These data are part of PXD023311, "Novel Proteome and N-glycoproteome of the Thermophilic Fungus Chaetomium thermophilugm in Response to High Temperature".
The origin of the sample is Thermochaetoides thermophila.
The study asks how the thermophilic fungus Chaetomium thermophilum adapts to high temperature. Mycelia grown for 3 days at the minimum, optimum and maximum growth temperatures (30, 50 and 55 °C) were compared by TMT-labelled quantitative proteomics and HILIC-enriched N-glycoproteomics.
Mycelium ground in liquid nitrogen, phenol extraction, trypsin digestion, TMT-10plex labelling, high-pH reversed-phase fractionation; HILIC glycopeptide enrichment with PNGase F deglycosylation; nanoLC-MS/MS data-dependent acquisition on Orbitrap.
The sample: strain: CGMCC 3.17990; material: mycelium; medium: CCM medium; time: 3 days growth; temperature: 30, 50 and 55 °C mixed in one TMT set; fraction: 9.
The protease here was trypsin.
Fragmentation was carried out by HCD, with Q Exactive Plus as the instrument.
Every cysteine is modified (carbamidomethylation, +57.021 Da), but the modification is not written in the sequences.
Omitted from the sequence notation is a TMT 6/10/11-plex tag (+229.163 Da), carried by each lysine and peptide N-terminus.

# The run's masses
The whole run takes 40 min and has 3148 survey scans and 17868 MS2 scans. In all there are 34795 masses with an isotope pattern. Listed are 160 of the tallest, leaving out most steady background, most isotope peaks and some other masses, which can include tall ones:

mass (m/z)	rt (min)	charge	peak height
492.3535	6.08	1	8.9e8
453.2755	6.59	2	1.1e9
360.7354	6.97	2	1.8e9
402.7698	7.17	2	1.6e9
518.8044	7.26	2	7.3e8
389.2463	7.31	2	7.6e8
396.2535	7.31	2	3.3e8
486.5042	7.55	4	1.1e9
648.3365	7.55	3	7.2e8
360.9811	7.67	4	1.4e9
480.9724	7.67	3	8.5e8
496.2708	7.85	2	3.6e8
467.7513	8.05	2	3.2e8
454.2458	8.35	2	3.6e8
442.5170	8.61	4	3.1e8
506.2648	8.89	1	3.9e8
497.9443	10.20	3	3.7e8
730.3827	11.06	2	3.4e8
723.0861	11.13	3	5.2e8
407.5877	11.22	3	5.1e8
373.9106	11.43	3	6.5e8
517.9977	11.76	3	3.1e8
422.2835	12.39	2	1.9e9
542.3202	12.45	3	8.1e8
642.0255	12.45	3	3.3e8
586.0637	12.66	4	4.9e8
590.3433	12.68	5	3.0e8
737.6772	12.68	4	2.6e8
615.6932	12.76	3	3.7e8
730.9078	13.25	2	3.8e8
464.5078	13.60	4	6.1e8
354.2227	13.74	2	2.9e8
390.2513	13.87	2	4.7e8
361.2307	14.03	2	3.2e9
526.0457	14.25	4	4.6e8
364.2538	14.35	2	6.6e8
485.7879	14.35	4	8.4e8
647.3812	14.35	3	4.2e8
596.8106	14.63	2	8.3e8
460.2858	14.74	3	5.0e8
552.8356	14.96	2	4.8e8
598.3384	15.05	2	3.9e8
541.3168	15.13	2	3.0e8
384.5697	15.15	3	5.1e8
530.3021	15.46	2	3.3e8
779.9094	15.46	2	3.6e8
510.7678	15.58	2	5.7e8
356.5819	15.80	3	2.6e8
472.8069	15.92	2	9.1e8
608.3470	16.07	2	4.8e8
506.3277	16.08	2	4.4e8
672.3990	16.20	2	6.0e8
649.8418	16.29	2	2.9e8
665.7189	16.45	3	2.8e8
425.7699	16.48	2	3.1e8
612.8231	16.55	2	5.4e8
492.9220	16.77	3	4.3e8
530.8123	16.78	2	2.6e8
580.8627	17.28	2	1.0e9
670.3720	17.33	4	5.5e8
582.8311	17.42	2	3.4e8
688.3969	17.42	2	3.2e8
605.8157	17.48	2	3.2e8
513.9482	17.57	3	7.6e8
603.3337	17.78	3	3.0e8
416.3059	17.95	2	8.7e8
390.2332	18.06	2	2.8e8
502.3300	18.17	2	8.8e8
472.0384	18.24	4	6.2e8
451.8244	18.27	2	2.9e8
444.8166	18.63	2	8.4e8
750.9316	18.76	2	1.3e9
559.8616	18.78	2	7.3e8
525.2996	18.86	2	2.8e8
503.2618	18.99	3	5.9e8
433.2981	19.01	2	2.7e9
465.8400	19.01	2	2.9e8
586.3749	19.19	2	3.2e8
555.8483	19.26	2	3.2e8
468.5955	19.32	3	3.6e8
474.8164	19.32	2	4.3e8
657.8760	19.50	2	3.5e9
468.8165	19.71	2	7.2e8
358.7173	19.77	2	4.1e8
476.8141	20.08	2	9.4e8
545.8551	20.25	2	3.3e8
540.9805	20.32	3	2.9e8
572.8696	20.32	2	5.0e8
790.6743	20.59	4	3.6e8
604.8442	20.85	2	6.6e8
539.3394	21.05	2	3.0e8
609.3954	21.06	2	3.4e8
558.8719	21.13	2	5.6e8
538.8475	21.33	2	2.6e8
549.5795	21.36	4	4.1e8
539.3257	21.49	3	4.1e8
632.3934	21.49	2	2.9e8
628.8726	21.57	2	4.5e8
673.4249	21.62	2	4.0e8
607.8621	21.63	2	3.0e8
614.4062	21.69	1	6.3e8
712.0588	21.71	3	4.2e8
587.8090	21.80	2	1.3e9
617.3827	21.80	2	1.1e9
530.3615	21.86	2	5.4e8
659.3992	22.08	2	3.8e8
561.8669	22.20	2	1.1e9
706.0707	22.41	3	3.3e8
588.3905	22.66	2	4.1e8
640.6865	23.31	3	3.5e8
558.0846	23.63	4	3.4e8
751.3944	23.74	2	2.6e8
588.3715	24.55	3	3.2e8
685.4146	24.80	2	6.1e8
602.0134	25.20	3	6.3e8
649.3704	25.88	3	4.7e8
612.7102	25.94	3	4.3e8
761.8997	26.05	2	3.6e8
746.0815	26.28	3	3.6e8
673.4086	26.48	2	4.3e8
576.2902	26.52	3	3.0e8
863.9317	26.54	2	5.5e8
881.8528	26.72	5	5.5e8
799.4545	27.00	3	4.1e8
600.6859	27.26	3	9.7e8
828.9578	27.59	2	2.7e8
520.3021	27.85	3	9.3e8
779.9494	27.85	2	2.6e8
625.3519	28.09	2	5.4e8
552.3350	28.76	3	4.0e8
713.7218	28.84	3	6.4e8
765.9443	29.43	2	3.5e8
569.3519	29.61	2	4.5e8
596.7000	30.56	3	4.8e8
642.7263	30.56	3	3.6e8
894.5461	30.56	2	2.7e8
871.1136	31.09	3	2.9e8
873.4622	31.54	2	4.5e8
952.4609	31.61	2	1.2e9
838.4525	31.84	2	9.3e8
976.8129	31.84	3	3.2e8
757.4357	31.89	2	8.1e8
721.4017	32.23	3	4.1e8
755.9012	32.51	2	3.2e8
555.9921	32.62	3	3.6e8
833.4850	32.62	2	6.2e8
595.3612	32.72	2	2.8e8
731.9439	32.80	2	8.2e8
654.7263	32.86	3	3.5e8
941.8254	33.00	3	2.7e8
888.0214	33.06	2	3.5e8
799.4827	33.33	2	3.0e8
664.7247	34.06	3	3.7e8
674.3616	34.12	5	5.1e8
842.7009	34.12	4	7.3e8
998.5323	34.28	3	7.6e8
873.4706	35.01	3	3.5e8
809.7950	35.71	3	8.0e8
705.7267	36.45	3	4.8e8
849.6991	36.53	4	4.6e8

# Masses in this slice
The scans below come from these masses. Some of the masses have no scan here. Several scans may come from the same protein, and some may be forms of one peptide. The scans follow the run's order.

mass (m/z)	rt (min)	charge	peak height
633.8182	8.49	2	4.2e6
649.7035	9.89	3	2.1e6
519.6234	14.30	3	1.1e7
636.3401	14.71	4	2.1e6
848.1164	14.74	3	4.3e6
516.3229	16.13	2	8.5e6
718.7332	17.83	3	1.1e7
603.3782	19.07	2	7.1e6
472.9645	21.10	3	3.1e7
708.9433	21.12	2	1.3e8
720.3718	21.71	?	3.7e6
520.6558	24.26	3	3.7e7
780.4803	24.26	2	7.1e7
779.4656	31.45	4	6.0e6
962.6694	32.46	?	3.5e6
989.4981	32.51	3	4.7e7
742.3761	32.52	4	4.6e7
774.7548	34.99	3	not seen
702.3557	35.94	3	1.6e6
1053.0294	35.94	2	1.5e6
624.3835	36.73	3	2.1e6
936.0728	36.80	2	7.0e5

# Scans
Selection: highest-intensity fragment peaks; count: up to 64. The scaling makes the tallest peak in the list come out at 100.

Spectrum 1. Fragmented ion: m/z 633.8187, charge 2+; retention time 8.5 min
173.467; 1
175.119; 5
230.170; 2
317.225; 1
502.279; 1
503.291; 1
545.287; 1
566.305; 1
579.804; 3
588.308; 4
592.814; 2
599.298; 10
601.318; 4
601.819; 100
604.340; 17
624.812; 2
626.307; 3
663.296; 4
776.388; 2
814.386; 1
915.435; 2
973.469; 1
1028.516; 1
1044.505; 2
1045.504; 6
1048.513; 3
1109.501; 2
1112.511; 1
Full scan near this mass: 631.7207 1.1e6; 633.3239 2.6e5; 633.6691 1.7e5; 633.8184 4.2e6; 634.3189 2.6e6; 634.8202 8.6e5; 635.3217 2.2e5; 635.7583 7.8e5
Annotated peaks: 175.12 is y1 +R | 503.29 is y4 +NTL | 604.34 is y5 +T | 776.39 is y7 +GN[Deamidated] | 663.30 is b5 | 599.30 is b5-CH4SO | 814.39 is b7-CH4SO | 915.44 is b8-CH4SO | 1028.52 is b9-CH4SO | 601.82 is p-CH4SO(2+) | 624.81 is p-H2O(2+) | 230.17 is intact tag
Leading candidate: GGM[Oxidation]GN[Deamidated]TNTLR (75%)

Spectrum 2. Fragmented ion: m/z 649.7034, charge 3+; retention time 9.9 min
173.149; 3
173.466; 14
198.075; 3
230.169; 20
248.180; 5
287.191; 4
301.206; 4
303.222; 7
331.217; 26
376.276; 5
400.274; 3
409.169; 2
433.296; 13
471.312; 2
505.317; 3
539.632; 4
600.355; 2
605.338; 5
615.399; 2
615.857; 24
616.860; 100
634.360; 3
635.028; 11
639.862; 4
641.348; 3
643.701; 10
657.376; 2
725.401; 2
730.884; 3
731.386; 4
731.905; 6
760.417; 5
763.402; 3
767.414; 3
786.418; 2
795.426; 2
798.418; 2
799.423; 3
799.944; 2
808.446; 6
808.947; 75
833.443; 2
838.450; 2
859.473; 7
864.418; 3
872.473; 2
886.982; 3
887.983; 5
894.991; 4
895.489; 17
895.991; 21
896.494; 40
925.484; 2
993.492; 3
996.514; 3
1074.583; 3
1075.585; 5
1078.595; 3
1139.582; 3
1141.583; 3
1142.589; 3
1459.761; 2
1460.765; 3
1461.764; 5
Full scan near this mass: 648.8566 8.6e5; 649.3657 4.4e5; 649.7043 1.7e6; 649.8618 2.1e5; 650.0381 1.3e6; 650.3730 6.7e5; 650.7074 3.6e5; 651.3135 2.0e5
Annotated peaks: 376.28 is y1 +K | 505.32 is y2 +E | 634.36 is y3 +E | 763.40 is y4 +E | 639.86 is y7(2+) +GTK | 731.91 is y9(2+) +PS | 760.42 is y10(2+) +G | 808.95 is y11(2+) +P | 539.63 is y11(3+) | 331.22 is b1 +T | 657.38 is b9(2+) | 786.42 is b11(2+) +EE | 799.94 is y11-H2O(2+) | 303.22 is a1 | 400.27 is a2 | 643.70 is p-H2O(3+) | 230.17 is intact tag
Leading candidate: TPGPSGTKEEEK (98%)

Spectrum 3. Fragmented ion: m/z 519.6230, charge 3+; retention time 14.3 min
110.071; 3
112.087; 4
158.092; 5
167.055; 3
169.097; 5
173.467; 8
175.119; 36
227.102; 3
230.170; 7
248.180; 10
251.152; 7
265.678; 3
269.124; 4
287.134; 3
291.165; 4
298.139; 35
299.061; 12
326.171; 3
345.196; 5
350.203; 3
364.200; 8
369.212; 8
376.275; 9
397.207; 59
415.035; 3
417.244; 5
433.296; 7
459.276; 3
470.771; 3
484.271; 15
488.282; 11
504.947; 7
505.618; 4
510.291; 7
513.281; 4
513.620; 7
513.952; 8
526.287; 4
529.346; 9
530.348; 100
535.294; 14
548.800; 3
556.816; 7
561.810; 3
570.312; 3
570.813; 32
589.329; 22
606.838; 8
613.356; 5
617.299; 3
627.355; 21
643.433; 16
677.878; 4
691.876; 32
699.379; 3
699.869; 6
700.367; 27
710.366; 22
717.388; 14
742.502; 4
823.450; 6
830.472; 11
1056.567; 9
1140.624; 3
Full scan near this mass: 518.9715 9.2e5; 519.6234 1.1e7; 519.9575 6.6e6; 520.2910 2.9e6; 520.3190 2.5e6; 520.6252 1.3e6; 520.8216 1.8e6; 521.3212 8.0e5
Annotated peaks: 175.12 is y1 +R | 417.24 is y3 +LE | 488.28 is y4 +A | 589.33 is y5 +T | 717.39 is y6 +Q | 830.47 is y7 +L | 1056.57 is y9 +PE | 606.84 is y10(2+) +R | 345.20 is b1 +D | 251.15 is b2(2+) +R | 364.20 is b4(2+) +PE | 535.29 is b7(2+) +LQT | 1140.62 is b8 +A | 570.81 is b8(2+) | 627.36 is b9(2+) +L | 691.88 is b10(2+) +E | 158.09 is y1-NH3 | 287.13 is y2-NH3 | 699.38 is y6-H2O | 700.37 is y6-NH3 | 484.27 is b2-NH3 | 291.17 is b3-NH3(2+) | 710.37 is b4-NH3 | 823.45 is b5-NH3 | 526.29 is b7-H2O(2+) | 561.81 is b8-H2O(2+) | 513.62 is p-H2O(3+) | 513.95 is p-NH3(3+) | 227.10 is int PE | 112.09 is immonium R-NH3 | 230.17 is intact tag
Leading candidate: DRPELQTALER (99%)

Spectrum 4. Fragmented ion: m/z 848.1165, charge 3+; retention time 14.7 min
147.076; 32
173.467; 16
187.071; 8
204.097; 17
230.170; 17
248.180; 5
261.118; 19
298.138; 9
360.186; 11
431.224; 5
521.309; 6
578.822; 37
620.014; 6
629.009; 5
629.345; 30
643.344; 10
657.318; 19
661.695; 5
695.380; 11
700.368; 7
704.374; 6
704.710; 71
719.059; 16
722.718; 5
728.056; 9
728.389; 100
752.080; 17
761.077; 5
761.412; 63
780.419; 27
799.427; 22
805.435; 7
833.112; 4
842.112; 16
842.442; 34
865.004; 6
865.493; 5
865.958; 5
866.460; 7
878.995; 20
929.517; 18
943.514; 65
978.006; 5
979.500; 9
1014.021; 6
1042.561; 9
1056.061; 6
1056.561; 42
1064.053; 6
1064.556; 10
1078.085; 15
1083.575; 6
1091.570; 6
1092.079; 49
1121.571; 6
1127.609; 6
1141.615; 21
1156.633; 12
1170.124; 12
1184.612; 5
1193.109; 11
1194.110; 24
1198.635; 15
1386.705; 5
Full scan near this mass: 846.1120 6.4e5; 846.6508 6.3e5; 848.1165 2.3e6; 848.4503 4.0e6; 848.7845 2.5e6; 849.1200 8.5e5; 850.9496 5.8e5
Annotated peaks: 147.08 is y1 +Q | 204.10 is y2 +G | 261.12 is y3 +G | 360.19 is y4 +V | 431.22 is y5 +A | 657.32 is y7 +PE | 1386.71 is y11 | 1121.57 is y16(2+) | 521.31 is b5(2+) | 1156.63 is b6 +D | 578.82 is b6(2+) | 643.34 is b7(2+) +E | 700.37 is b8(2+) +N | 879.00 is b9(2+) +K | 943.51 is b10(2+) +E | 1056.56 is b12(2+) +PE | 1092.08 is b13(2+) +A | 1141.62 is b14(2+) +V | 1170.12 is b15(2+) +G | 1198.64 is b16(2+) +G | 187.07 is y2-NH3 | 1083.58 is b13-NH3(2+) | 842.11 is p-H2O(3+) | 842.44 is p-NH3(3+) | 298.14 is int PEA | 230.17 is intact tag
Leading candidate: AKYGYDENKEPEAVGGQ (99%)

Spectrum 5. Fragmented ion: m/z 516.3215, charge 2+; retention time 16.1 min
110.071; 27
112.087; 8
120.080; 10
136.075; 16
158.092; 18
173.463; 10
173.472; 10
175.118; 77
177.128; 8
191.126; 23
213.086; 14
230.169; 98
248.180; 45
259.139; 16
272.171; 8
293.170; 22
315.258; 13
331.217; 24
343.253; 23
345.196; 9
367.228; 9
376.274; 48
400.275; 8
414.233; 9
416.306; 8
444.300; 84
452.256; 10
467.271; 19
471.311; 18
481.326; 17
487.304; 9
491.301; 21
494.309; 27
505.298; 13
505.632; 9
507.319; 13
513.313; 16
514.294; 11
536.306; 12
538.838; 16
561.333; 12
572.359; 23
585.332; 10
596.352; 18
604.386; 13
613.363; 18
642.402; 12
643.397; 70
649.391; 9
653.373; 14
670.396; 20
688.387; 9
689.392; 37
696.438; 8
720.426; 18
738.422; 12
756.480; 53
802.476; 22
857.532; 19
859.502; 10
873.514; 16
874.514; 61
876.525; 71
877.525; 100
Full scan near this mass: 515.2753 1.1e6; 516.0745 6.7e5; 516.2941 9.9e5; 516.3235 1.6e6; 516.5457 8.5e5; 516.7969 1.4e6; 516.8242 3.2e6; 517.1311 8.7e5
Annotated peaks: 175.12 is y1 +R | 561.33 is y5 | 689.39 is y6 +Q | 345.20 is y6(2+) | 343.25 is b1 +L | 471.31 is b2 +Q | 572.36 is b3 +T | 643.40 is b4 +A | 756.48 is b5 +L | 857.53 is b6 +T | 158.09 is y1-NH3 | 259.14 is y2-NH3 | 315.26 is a1 | 507.32 is p-H2O(2+) | 414.23 is int QTAL | 112.09 is immonium R-NH3 | 230.17 is intact tag
Leading candidate: LQTALTR (99%)

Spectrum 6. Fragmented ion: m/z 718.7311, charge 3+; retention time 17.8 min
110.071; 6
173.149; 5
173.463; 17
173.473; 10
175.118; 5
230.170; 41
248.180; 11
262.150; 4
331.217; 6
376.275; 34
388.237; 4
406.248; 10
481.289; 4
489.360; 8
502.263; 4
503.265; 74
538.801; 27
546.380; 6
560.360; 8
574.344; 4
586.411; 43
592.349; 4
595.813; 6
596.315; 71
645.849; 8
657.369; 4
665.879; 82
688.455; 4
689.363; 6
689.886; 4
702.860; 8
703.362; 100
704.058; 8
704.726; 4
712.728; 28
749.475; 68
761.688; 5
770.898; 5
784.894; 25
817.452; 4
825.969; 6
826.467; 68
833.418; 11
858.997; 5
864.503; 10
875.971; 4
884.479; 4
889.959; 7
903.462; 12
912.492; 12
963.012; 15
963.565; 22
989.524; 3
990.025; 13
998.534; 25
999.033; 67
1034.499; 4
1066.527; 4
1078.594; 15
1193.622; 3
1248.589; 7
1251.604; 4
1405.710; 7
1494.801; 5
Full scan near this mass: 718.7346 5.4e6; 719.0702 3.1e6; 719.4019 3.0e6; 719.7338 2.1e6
Annotated peaks: 376.28 is y1 +K | 489.36 is y2 +I | 586.41 is y3 +P | 749.48 is y4 +Y | 864.50 is y5 +D | 963.57 is y6 +V | 1078.59 is y7 +D | 1193.62 is y8 +D | 826.47 is y10(2+) +TK | 912.49 is y12(2+) +GN[Deamidated] | 331.22 is b1 +T | 388.24 is b2 +G | 503.27 is b3 +N[Deamidated] | 481.29 is b5(2+) +TK | 538.80 is b6(2+) +D | 596.32 is b7(2+) +D | 645.85 is b8(2+) +V | 1405.71 is b9 +D | 703.36 is b9(2+) | 784.89 is b10(2+) +Y | 833.42 is b11(2+) +P | 889.96 is b12(2+) +I | 712.73 is p-H2O(3+) | 689.36 is int N[Deamidated]TKD | 230.17 is intact tag
Leading candidate: TGN[Deamidated]TKDDVDYPIK (99%)

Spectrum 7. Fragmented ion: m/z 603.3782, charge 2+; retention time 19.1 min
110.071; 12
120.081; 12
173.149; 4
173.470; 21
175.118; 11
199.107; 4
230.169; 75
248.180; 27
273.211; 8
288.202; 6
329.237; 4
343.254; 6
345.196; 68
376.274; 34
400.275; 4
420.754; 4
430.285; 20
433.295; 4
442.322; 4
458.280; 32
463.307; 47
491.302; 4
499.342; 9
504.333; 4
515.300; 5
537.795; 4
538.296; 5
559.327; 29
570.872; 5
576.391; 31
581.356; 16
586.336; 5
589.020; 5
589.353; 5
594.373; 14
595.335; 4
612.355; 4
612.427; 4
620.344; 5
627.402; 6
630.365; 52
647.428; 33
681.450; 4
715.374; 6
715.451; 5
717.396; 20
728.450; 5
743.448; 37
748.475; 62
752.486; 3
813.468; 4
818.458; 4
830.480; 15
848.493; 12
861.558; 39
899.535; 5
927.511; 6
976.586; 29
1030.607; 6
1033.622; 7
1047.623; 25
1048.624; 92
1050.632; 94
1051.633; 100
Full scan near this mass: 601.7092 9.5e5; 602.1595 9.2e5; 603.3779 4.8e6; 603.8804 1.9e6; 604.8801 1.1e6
Annotated peaks: 376.27 is y1 +K | 463.31 is y2 +S | 576.39 is y3 +L | 647.43 is y4 +A | 748.48 is y5 +T | 861.56 is y6 +I | 345.20 is b1 +D | 458.28 is b2 +I | 559.33 is b3 +T | 630.37 is b4 +A | 743.45 is b5 +L | 830.48 is b6 +S | 612.36 is b4-H2O | 430.29 is a2 | 715.45 is a5 | 594.37 is p-H2O(2+) | 230.17 is intact tag
Leading candidate: DITALSK (99%)

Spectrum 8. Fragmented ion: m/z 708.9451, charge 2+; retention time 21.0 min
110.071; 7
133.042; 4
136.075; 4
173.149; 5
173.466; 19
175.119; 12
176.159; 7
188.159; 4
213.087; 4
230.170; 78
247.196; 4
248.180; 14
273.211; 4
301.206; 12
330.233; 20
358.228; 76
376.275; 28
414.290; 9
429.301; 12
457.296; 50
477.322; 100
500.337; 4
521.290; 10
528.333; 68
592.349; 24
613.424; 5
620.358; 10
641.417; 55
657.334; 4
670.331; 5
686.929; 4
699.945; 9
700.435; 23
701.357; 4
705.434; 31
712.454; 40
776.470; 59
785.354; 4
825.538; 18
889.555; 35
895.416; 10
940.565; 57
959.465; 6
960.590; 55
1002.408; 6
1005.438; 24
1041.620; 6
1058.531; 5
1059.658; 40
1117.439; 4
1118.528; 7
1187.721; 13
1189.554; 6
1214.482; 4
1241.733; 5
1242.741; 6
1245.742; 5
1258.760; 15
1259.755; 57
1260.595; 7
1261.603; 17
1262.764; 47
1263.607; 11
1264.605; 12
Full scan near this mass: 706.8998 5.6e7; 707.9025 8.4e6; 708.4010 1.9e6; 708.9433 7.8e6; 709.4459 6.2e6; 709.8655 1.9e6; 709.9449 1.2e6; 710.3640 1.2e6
Annotated peaks: 376.28 is y1 +K | 477.32 is y2 +T | 592.35 is y3 +D | 705.43 is y4 +L | 776.47 is y5 +A | 889.56 is y6 +I | 960.59 is y7 +A | 1059.66 is y8 +V | 358.23 is b1 +Q | 457.30 is b2 +V | 528.33 is b3 +A | 641.42 is b4 +I | 712.45 is b5 +A | 825.54 is b6 +L | 940.57 is b7 +D | 1041.62 is b8 +T | 330.23 is a1 | 429.30 is a2 | 500.34 is a3 | 613.42 is a4 | 699.95 is p-H2O(2+) | 700.44 is p-NH3(2+) | 230.17 is intact tag
Leading candidate: QVAIALDTK (99%)

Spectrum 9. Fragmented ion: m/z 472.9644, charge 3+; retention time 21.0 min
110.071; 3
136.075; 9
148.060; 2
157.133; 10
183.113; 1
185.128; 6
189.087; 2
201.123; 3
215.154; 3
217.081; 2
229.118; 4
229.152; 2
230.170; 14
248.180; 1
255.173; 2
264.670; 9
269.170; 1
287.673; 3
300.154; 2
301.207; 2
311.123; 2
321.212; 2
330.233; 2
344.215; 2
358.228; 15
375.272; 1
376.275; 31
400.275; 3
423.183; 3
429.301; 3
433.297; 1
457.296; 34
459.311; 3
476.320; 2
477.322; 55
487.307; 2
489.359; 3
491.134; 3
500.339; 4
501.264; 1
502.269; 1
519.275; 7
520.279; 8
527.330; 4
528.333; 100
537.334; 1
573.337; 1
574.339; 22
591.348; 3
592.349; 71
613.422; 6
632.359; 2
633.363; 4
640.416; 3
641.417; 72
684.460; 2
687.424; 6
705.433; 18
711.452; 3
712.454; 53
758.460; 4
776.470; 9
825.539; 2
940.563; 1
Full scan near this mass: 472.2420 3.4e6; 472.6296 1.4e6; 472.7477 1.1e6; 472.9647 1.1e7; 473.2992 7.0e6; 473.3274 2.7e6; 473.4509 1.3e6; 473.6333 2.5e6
Same neutral mass as scan 8, in a different charge state and at about the same time. Shared peaks include that scan's b5, b6, b7, y1, y2, y3, y4 and y5.
Annotated peaks: 376.28 is y1 +K | 477.32 is y2 +T | 592.35 is y3 +D | 705.43 is y4 +L | 776.47 is y5 +A | 358.23 is b1 +Q | 457.30 is b2 +V | 528.33 is b3 +A | 641.42 is b4 +I | 712.45 is b5 +A | 825.54 is b6 +L | 940.56 is b7 +D | 459.31 is y2-H2O | 574.34 is y3-H2O | 287.67 is y3-H2O(2+) | 687.42 is y4-H2O | 344.22 is y4-H2O(2+) | 758.46 is y5-H2O | 330.23 is a1 | 429.30 is a2 | 500.34 is a3 | 613.42 is a4 | 684.46 is a5 | 157.13 is int AI-CO | 185.13 is int AI | 189.09 is int DT-CO | 201.12 is int LD-CO | 217.08 is int DT | 229.12 is int LD | 300.15 is int ALD | 230.17 is intact tag
Leading candidate: QVAIALDTK (99%)

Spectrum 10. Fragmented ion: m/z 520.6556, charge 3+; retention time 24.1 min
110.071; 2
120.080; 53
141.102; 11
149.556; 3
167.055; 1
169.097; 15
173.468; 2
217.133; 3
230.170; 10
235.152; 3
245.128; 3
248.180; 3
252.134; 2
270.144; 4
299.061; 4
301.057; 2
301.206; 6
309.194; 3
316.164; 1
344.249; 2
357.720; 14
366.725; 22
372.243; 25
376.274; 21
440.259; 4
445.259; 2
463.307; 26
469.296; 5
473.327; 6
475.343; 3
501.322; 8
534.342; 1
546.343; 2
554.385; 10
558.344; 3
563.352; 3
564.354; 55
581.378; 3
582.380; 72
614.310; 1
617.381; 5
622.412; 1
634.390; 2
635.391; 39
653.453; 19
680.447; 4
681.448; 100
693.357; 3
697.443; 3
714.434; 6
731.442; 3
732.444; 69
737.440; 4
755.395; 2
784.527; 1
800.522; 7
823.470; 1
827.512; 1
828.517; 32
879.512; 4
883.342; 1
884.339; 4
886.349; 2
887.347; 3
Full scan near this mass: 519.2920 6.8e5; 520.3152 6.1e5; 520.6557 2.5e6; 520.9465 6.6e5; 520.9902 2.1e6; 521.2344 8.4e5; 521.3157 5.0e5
Annotated peaks: 376.27 is y1 +K | 463.31 is y2 +S | 564.35 is y3 +T | 635.39 is y4 +A | 732.44 is y5 +P | 366.73 is y5(2+) | 879.51 is y6 +F | 440.26 is y6(2+) | 301.21 is b1 +A | 372.24 is b2 +A | 469.30 is b3 +P | 582.38 is b4 +L | 681.45 is b5 +V | 828.52 is b6 +F | 546.34 is y3-H2O | 617.38 is y4-H2O | 309.19 is y4-H2O(2+) | 714.43 is y5-H2O | 357.72 is y5-H2O(2+) | 344.25 is a2 | 554.39 is a4 | 653.45 is a5 | 800.52 is a6 | 141.10 is int AP-CO | 169.10 is int AP | 217.13 is int FP-CO | 245.13 is int FP | 252.13 is int PAT-H2O | 270.14 is int PAT | 316.16 is int FPA | 120.08 is immonium F | 230.17 is intact tag
Leading candidate: AAPLVFPATSK (99%)

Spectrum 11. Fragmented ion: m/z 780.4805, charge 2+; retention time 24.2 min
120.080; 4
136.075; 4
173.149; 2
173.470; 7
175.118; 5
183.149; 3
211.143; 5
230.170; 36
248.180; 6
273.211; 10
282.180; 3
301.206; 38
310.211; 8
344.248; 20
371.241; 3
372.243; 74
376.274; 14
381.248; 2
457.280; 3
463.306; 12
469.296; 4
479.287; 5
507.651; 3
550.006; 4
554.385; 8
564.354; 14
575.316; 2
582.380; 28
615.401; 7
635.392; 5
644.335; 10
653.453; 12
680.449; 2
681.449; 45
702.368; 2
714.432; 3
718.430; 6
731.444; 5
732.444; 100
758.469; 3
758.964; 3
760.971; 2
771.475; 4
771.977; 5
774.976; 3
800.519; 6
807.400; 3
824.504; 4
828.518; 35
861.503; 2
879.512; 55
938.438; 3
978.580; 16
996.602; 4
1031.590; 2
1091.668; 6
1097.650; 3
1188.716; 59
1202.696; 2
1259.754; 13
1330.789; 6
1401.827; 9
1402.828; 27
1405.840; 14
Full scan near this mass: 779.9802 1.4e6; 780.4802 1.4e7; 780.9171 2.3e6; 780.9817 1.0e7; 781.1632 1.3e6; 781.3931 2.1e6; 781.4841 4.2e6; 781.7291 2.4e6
Same neutral mass as scan 10, in a different charge state and at about the same time. The peaks in common include scan 10's b5, b6, y1, y2, y3, y4, y5 and y6.
Annotated peaks: 376.27 is y1 +K | 463.31 is y2 +S | 564.35 is y3 +T | 635.39 is y4 +A | 732.44 is y5 +P | 879.51 is y6 +F | 978.58 is y7 +V | 1091.67 is y8 +L | 1188.72 is y9 +P | 1259.75 is y10 +A | 301.21 is b1 +A | 372.24 is b2 +A | 469.30 is b3 +P | 582.38 is b4 +L | 681.45 is b5 +V | 828.52 is b6 +F | 996.60 is b8 +PA | 1097.65 is b9 +T | 714.43 is y5-H2O | 861.50 is y6-H2O | 273.21 is a1 | 344.25 is a2 | 554.39 is a4 | 653.45 is a5 | 800.52 is a6 | 771.48 is p-H2O(2+) | 183.15 is int PL-CO | 211.14 is int PL | 282.18 is int APL | 310.21 is int PLV | 381.25 is int APLV | 457.28 is int PLVF | 120.08 is immonium F | 230.17 is intact tag | 771.98 is p-H2O(2+) 13C
Leading candidate: AAPLVFPATSK (99%)

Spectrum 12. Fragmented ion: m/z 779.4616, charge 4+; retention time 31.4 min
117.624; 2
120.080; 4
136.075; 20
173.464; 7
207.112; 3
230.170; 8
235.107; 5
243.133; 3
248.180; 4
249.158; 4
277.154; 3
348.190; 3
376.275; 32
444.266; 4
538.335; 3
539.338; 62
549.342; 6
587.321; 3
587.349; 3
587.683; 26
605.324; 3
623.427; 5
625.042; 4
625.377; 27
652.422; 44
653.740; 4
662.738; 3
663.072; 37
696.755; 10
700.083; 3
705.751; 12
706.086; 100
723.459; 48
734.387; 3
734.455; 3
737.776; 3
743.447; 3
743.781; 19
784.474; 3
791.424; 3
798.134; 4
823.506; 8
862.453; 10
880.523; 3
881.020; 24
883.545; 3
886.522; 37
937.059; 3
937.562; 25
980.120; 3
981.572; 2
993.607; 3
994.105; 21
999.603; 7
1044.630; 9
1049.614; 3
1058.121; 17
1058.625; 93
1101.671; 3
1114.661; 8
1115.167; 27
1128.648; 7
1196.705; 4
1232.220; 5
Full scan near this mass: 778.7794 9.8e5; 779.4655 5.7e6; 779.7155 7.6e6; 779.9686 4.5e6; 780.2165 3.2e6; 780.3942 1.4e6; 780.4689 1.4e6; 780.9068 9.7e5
Annotated peaks: 376.28 is y1 +K | 539.34 is y2 +Y | 652.42 is y3 +L | 723.46 is y4 +A | 886.52 is y5 +Y | 999.60 is y6 +I | 1128.65 is y7 +E | 623.43 is b5(2+) | 823.51 is b9(2+) | 549.34 is b9(3+) | 881.02 is b10(2+) +D | 587.68 is b10(3+) | 937.56 is b11(2+) +L | 625.38 is b11(3+) | 994.11 is b12(2+) +L | 663.07 is b12(3+) | 1058.63 is b13(2+) +E | 706.09 is b13(3+) | 1115.17 is b14(2+) +I | 743.78 is b14(3+) | 1196.71 is b15(2+) +Y | 798.13 is b15(3+) | 1232.22 is b16(2+) +A | 1049.61 is b13-H2O(2+) | 207.11 is int YA-CO | 235.11 is int YA | 243.13 is int LE | 249.16 is int IY-CO | 277.15 is int IY | 348.19 is int IYA | 136.08 is immonium Y | 230.17 is intact tag
Leading candidate: KLTSKPSTDDLLEIYALYK (90%)

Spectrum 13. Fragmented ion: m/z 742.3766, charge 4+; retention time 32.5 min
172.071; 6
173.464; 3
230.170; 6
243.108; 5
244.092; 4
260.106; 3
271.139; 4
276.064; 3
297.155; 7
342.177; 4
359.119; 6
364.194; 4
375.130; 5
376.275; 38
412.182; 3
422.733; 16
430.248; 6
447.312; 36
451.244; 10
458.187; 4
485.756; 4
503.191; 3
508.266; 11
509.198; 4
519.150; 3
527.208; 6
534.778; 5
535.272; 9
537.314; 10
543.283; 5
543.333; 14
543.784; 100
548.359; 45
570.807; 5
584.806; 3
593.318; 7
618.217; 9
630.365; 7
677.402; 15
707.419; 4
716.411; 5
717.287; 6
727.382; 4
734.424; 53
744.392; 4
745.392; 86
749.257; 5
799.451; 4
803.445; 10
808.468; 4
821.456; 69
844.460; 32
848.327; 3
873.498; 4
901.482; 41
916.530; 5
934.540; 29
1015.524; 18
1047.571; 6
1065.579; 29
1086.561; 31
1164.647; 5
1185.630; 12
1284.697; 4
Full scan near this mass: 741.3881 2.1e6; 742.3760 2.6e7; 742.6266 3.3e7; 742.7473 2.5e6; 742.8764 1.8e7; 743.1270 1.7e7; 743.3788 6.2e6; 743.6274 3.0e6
Annotated peaks: 376.28 is y1 +K | 447.31 is y2 +A | 548.36 is y3 +T | 677.40 is y4 +E | 734.42 is y5 +G | 821.46 is y6 +S | 934.54 is y7 +L | 1065.58 is y8 +M | 1164.65 is y9 +V | 430.25 is b2 +AE | 543.33 is b3 +I | 630.37 is b4 +S | 745.39 is b5 +D | 844.46 is b6 +V | 901.48 is b7 +G | 1015.52 is b8 +N | 1086.56 is b9 +A | 1185.63 is b10 +V | 1284.70 is b11 +V | 716.41 is y5-H2O | 803.45 is y6-H2O | 916.53 is y7-H2O | 1047.57 is y8-H2O | 727.38 is b5-H2O | 172.07 is int GN | 243.11 is int GNA | 244.09 is int DGA | 260.11 is int CV | 271.14 is int VGN | 276.06 is int DC | 342.18 is int VGNA | 359.12 is int DGAD | 375.13 is int DCV | 230.17 is intact tag
Leading candidate: AEISDVGNAVVDGADCVMLSGETAK (99%)

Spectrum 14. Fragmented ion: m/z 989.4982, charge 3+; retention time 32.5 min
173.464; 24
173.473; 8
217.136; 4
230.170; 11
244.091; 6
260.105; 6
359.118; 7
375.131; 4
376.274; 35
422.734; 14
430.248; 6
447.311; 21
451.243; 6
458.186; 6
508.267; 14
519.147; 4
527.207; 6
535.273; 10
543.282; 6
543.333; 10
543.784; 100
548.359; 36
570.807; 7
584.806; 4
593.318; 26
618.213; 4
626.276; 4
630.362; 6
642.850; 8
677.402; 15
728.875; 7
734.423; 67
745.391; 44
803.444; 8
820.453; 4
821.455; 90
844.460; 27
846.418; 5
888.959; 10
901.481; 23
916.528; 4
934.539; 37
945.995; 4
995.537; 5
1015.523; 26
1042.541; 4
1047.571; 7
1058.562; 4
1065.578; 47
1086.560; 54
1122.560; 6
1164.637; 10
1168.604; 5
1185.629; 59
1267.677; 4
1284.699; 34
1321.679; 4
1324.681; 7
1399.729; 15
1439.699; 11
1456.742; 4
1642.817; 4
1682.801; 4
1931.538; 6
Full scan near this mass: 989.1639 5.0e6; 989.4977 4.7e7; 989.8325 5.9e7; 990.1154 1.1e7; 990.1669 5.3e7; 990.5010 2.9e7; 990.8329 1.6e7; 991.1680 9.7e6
Same neutral mass as scan 13, at another charge and at about the same time. Shared peaks include scan 13's y2, y3, y4, y5, y6, y7, y8 and y9.
Annotated peaks: 376.27 is y1 +K | 447.31 is y2 +A | 548.36 is y3 +T | 677.40 is y4 +E | 734.42 is y5 +G | 821.46 is y6 +S | 934.54 is y7 +L | 1065.58 is y8 +M | 1164.64 is y9 +V | 1324.68 is y10 +C | 1439.70 is y11 +D | 1682.80 is y14 +DGA | 846.42 is y23(3+) | 430.25 is b2 +AE | 543.33 is b3 +I | 630.36 is b4 +S | 745.39 is b5 +D | 844.46 is b6 +V | 901.48 is b7 +G | 1015.52 is b8 +N | 1086.56 is b9 +A | 1185.63 is b10 +V | 1284.70 is b11 +V | 1399.73 is b12 +D | 1456.74 is b13 +G | 1642.82 is b15 +AD | 803.44 is y6-H2O | 916.53 is y7-H2O | 1047.57 is y8-H2O | 1168.60 is b10-NH3 | 1267.68 is b11-NH3 | 1058.56 is a9 | 244.09 is int DGA | 260.11 is int CV | 359.12 is int DGAD | 375.13 is int DCV | 230.17 is intact tag
Leading candidate: AEISDVGNAVVDGADCVMLSGETAK (99%)

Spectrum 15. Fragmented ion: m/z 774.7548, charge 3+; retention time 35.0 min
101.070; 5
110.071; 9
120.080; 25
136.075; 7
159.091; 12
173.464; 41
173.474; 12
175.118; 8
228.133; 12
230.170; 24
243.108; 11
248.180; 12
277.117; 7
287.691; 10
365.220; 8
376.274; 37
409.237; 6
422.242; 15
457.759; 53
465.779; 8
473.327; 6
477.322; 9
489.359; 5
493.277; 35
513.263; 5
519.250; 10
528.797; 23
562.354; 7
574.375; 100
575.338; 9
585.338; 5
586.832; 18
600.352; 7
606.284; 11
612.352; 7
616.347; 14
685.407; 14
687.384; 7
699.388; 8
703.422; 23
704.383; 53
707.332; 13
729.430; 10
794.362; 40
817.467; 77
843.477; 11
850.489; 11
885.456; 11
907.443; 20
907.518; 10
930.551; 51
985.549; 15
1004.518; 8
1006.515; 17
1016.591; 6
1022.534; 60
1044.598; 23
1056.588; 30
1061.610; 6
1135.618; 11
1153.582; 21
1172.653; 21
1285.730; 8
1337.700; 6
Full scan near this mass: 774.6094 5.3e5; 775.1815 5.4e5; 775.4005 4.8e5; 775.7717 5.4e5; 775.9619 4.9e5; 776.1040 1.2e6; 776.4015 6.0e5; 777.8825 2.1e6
Annotated peaks: 175.12 is y1 +R | 519.25 is y5 | 606.28 is y6 +S | 707.33 is y7 +T | 794.36 is y8 +S | 907.44 is y9 +L | 1006.52 is y10 +V | 1153.58 is y11 +F | 1337.70 is y13 +AI | 616.35 is b4 | 729.43 is b5 +L | 843.48 is b6 +N | 985.55 is b8 +AA | 1056.59 is b9 +A | 473.33 is a3 | 120.08 is immonium F | 230.17 is intact tag
Leading candidate: ASLDLNAAAIFVLSTSGESAR (99%)

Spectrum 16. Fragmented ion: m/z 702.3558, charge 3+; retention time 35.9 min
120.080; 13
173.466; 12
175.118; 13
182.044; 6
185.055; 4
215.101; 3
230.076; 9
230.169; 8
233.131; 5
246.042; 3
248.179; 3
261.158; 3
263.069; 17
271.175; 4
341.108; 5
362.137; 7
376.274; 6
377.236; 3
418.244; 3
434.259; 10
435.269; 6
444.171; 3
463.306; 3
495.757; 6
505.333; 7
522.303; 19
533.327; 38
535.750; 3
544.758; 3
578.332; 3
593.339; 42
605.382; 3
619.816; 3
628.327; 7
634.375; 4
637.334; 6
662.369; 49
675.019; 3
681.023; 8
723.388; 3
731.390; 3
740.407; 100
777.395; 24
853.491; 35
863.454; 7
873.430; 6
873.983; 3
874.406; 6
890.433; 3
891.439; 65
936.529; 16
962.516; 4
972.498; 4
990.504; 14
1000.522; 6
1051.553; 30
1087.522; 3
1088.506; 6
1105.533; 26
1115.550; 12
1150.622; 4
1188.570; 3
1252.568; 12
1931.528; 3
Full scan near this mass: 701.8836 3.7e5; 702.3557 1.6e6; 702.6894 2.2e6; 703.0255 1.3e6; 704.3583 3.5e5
Annotated peaks: 175.12 is y1 +R | 435.27 is y3 +FI | 522.30 is y4 +S | 593.34 is y5 +A | 740.41 is y6 +F | 853.49 is y7 +I | 1000.52 is y8 +M[Oxidation] | 1115.55 is y9 +D | 377.24 is b1 +F | 434.26 is b2 +G | 533.33 is b3 +V | 662.37 is b4 +E | 777.40 is b5 +N[Deamidated] | 891.44 is b6 +N | 990.50 is b7 +V | 1105.53 is b8 +D | 1252.57 is b9 +M[Oxidation] | 271.18 is y2-NH3 | 418.24 is y3-NH3 | 936.53 is y8-CH4SO | 1051.55 is y9-CH4SO | 1150.62 is y10-CH4SO | 873.43 is b6-H2O | 874.41 is b6-NH3 | 972.50 is b7-H2O | 1087.52 is b8-H2O | 1088.51 is b8-NH3 | 1188.57 is b9-CH4SO | 505.33 is a3 | 634.38 is a4 | 962.52 is a7 | 681.02 is p-CH4SO(3+) | 215.10 is int VD | 230.08 is int N[Deamidated]N | 261.16 is int IF | 263.07 is int DM[Oxidation] | 362.14 is int VDM[Oxidation] | 444.17 is int N[Deamidated]NVD | 120.08 is immonium F | 230.17 is intact tag
Leading candidate: FGVEN[Deamidated]NVDM[Oxidation]IFASFIR (98%)

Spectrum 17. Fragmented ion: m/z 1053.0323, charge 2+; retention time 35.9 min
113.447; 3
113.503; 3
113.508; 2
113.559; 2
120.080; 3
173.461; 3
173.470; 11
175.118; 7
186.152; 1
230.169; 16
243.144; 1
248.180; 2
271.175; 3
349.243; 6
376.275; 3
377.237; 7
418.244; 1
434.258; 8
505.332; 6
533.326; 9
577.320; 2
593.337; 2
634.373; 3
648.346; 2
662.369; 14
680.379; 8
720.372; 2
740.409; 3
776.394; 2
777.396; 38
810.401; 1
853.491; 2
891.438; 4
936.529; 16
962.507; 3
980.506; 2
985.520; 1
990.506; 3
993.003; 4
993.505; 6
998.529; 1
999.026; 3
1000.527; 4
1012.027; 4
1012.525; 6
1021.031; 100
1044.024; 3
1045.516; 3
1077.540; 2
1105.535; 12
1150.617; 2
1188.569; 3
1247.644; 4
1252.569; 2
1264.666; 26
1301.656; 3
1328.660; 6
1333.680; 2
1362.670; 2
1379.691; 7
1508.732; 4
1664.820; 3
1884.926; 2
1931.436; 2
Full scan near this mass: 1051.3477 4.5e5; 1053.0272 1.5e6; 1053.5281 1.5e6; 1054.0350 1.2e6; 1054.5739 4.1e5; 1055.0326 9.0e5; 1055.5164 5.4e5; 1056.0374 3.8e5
Same neutral mass as scan 16, at another charge and at about the same time. Shared peaks include scan 16's b7, b8, b9, y1, y5, y6, y7 and y8.
Annotated peaks: 175.12 is y1 +R | 593.34 is y5 | 740.41 is y6 +F | 853.49 is y7 +I | 1000.53 is y8 +M[Oxidation] | 1328.66 is y11 +NVD | 377.24 is b1 +F | 434.26 is b2 +G | 533.33 is b3 +V | 662.37 is b4 +E | 777.40 is b5 +N[Deamidated] | 891.44 is b6 +N | 990.51 is b7 +V | 1105.54 is b8 +D | 1252.57 is b9 +M[Oxidation] | 271.18 is y2-NH3 | 418.24 is y3-NH3 | 936.53 is y8-CH4SO | 1150.62 is y10-CH4SO | 1264.67 is y11-CH4SO | 1379.69 is y12-CH4SO | 1508.73 is y13-CH4SO | 1664.82 is y15-CH4SO | 1188.57 is b9-CH4SO | 1301.66 is b10-CH4SO | 349.24 is a1 | 505.33 is a3 | 634.37 is a4 | 962.51 is a7 | 1077.54 is a8 | 1021.03 is p-CH4SO(2+) | 1044.02 is p-H2O(2+) | 120.08 is immonium F | 230.17 is intact tag
Leading candidate: FGVEN[Deamidated]NVDM[Oxidation]IFASFIR (99%)

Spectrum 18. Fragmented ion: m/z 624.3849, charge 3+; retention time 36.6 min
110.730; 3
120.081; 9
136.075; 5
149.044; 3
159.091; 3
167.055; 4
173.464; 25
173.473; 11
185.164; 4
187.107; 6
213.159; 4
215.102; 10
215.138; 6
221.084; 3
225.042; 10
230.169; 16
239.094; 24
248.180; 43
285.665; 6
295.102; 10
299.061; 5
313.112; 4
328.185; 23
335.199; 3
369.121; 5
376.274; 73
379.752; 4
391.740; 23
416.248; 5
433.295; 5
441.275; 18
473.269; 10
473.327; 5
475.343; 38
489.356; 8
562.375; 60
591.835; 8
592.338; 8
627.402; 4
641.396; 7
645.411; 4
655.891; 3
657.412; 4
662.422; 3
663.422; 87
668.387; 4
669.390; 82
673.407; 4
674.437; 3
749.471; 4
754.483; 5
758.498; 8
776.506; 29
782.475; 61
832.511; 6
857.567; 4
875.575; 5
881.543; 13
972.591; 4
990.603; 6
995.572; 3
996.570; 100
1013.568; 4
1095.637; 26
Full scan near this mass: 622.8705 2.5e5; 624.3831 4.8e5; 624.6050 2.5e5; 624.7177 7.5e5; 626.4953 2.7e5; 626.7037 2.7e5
Annotated peaks: 376.27 is y1 +K | 475.34 is y2 +V | 562.38 is y3 +S | 663.42 is y4 +T | 776.51 is y5 +L | 875.58 is y6 +V | 990.60 is y7 +D | 416.25 is b1 +W | 473.27 is b2 +G | 669.39 is b4 +PV | 782.48 is b5 +L | 881.54 is b6 +V | 996.57 is b7 +D | 1095.64 is b8 +V | 645.41 is y4-H2O | 758.50 is y5-H2O | 379.75 is y5-H2O(2+) | 857.57 is y6-H2O | 972.59 is y7-H2O | 641.40 is a4 | 754.48 is a5 | 185.16 is int VL-CO | 187.11 is int SV | 213.16 is int VL | 215.10 is int VD | 215.14 is int LT | 328.19 is int LVD | 159.09 is immonium W | 230.17 is intact tag
Leading candidate: WGPVLVDVLTSVK (99%)

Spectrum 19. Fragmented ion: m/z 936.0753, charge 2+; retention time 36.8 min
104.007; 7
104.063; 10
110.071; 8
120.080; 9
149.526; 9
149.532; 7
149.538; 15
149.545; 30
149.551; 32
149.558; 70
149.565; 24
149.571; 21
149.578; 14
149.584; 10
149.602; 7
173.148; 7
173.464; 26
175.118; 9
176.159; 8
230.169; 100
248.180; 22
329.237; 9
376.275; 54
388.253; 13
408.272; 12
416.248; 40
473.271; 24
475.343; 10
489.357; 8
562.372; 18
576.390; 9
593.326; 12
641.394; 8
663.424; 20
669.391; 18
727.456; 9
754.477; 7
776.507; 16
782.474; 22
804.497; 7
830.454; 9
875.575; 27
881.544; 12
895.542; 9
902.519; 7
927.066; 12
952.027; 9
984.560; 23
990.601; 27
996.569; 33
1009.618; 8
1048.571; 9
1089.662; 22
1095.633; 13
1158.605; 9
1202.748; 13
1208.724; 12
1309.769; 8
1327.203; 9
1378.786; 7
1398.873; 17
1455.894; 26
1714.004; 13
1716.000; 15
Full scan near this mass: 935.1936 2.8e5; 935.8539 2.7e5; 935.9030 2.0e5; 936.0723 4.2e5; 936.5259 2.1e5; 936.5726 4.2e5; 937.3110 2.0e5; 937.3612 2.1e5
Same neutral mass as scan 18, at another charge and at about the same time. The peaks in common include scan 18's b8, y1, y2, y3, y4, y5, y6 and y7.
Annotated peaks: 376.28 is y1 +K | 475.34 is y2 +V | 562.37 is y3 +S | 663.42 is y4 +T | 776.51 is y5 +L | 875.58 is y6 +V | 990.60 is y7 +D | 1089.66 is y8 +V | 1202.75 is y9 +L | 1398.87 is y11 +PV | 1455.89 is y12 +G | 416.25 is b1 +W | 473.27 is b2 +G | 669.39 is b4 +PV | 782.47 is b5 +L | 881.54 is b6 +V | 996.57 is b7 +D | 1095.63 is b8 +V | 1208.72 is b9 +L | 1309.77 is b10 +T | 1378.79 is b11-H2O | 388.25 is a1 | 641.39 is a4 | 754.48 is a5 | 927.07 is p-H2O(2+) | 230.17 is intact tag
Leading candidate: WGPVLVDVLTSVK (99%)

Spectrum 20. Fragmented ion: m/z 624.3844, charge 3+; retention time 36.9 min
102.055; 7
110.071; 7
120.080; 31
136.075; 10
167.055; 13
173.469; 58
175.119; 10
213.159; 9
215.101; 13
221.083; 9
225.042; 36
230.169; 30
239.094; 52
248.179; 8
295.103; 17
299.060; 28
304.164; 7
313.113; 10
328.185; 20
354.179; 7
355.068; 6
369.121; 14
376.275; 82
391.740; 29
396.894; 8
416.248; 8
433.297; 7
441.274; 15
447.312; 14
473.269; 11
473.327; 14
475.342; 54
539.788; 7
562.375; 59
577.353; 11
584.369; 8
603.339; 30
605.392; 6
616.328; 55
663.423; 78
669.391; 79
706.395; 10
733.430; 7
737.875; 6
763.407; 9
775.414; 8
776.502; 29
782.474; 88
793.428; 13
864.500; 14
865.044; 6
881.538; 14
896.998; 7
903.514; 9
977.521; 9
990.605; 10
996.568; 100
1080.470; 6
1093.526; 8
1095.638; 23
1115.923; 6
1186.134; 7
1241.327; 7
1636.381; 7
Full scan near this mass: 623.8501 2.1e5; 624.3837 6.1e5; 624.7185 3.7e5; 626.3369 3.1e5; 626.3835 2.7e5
The same precursor as scan 18 and at about the same time. Shared peaks include that scan's b7, b8, y1, y2, y3, y4, y5 and y7.
Annotated peaks: 376.28 is y1 +K | 475.34 is y2 +V | 562.38 is y3 +S | 663.42 is y4 +T | 776.50 is y5 +L | 990.61 is y7 +DV | 416.25 is b1 +W | 473.27 is b2 +G | 669.39 is b4 +PV | 782.47 is b5 +L | 881.54 is b6 +V | 996.57 is b7 +D | 1095.64 is b8 +V | 213.16 is int VL | 215.10 is int VD | 328.19 is int LVD | 230.17 is intact tag
Leading candidate: WGPVLVDVLTSVK (99%)

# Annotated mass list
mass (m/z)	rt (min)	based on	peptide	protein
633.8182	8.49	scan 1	GGM[Oxidation]GN[Deamidated]TNTLR (uncertain)	Pyruvate kinase (G0S2N6), if the peptide is right
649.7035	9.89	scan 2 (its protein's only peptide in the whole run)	TPGPSGTKEEEK	Putative sit4-associating protein (G0S399) (rests on one peptide)
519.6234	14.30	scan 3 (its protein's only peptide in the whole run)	DRPELQTALER	Diadenosine and diphosphoinositol polyphosphate phosphohydrolase-like protein (G0RY78) (rests on one peptide)
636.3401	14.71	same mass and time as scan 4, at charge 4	AKYGYDENKEPEAVGGQ	Putative fatty acid binding protein (G0S8K5)
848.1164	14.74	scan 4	AKYGYDENKEPEAVGGQ	Putative fatty acid binding protein (G0S8K5)
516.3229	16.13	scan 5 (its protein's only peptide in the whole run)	LQTALTR	MMS19 nucleotide excision repair protein (G0S092) (rests on one peptide)
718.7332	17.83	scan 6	TGN[Deamidated]TKDDVDYPIK	Pyruvate kinase (G0S2N6)
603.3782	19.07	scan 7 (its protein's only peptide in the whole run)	DITALSK	Translin-like protein (G0SAU2) (rests on one peptide)
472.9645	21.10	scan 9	QVAIALDTK	Pyruvate kinase (G0S2N6)
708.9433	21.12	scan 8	QVAIALDTK	Pyruvate kinase (G0S2N6)
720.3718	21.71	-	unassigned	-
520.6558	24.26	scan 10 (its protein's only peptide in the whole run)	AAPLVFPATSK	Acyl-protein thioesterase 1 (G0S154) (rests on one peptide)
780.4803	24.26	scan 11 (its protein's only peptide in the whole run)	AAPLVFPATSK	Acyl-protein thioesterase 1 (G0S154) (rests on one peptide)
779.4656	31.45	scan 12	KLTSKPSTDDLLEIYALYK	Putative fatty acid binding protein (G0S8K5)
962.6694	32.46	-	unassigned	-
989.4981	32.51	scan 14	AEISDVGNAVVDGADCVMLSGETAK	Pyruvate kinase (G0S2N6)
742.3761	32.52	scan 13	AEISDVGNAVVDGADCVMLSGETAK	Pyruvate kinase (G0S2N6)
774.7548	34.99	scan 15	ASLDLNAAAIFVLSTSGESAR	Pyruvate kinase (G0S2N6)
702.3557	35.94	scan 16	FGVEN[Deamidated]NVDM[Oxidation]IFASFIR	Pyruvate kinase (G0S2N6)
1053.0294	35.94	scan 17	FGVEN[Deamidated]NVDM[Oxidation]IFASFIR	Pyruvate kinase (G0S2N6)
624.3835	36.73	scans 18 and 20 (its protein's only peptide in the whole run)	WGPVLVDVLTSVK	Sulfite reductase [NADPH] subunit beta (G0S4A2) (rests on one peptide)
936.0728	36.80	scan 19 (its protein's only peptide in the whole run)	WGPVLVDVLTSVK	Sulfite reductase [NADPH] subunit beta (G0S4A2) (rests on one peptide)

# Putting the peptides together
- Scans 4 and 12: 2 peptides of Putative fatty acid binding protein (CTHT_0038410, G0S8K5, Chaetomium thermophilum). These scans cover residues 17-35 and 88-104 of its 104 residues.
- Scans 6, 8, 9, 13, 14, 15, 16 and 17: 5 peptides of Pyruvate kinase (CTHT_0017880, G0S2N6, Chaetomium thermophilum). These scans cover residues 91-99, 105-117, 214-229, 326-350 and 402-422 of its 528 residues. Scan 1 may belong here too.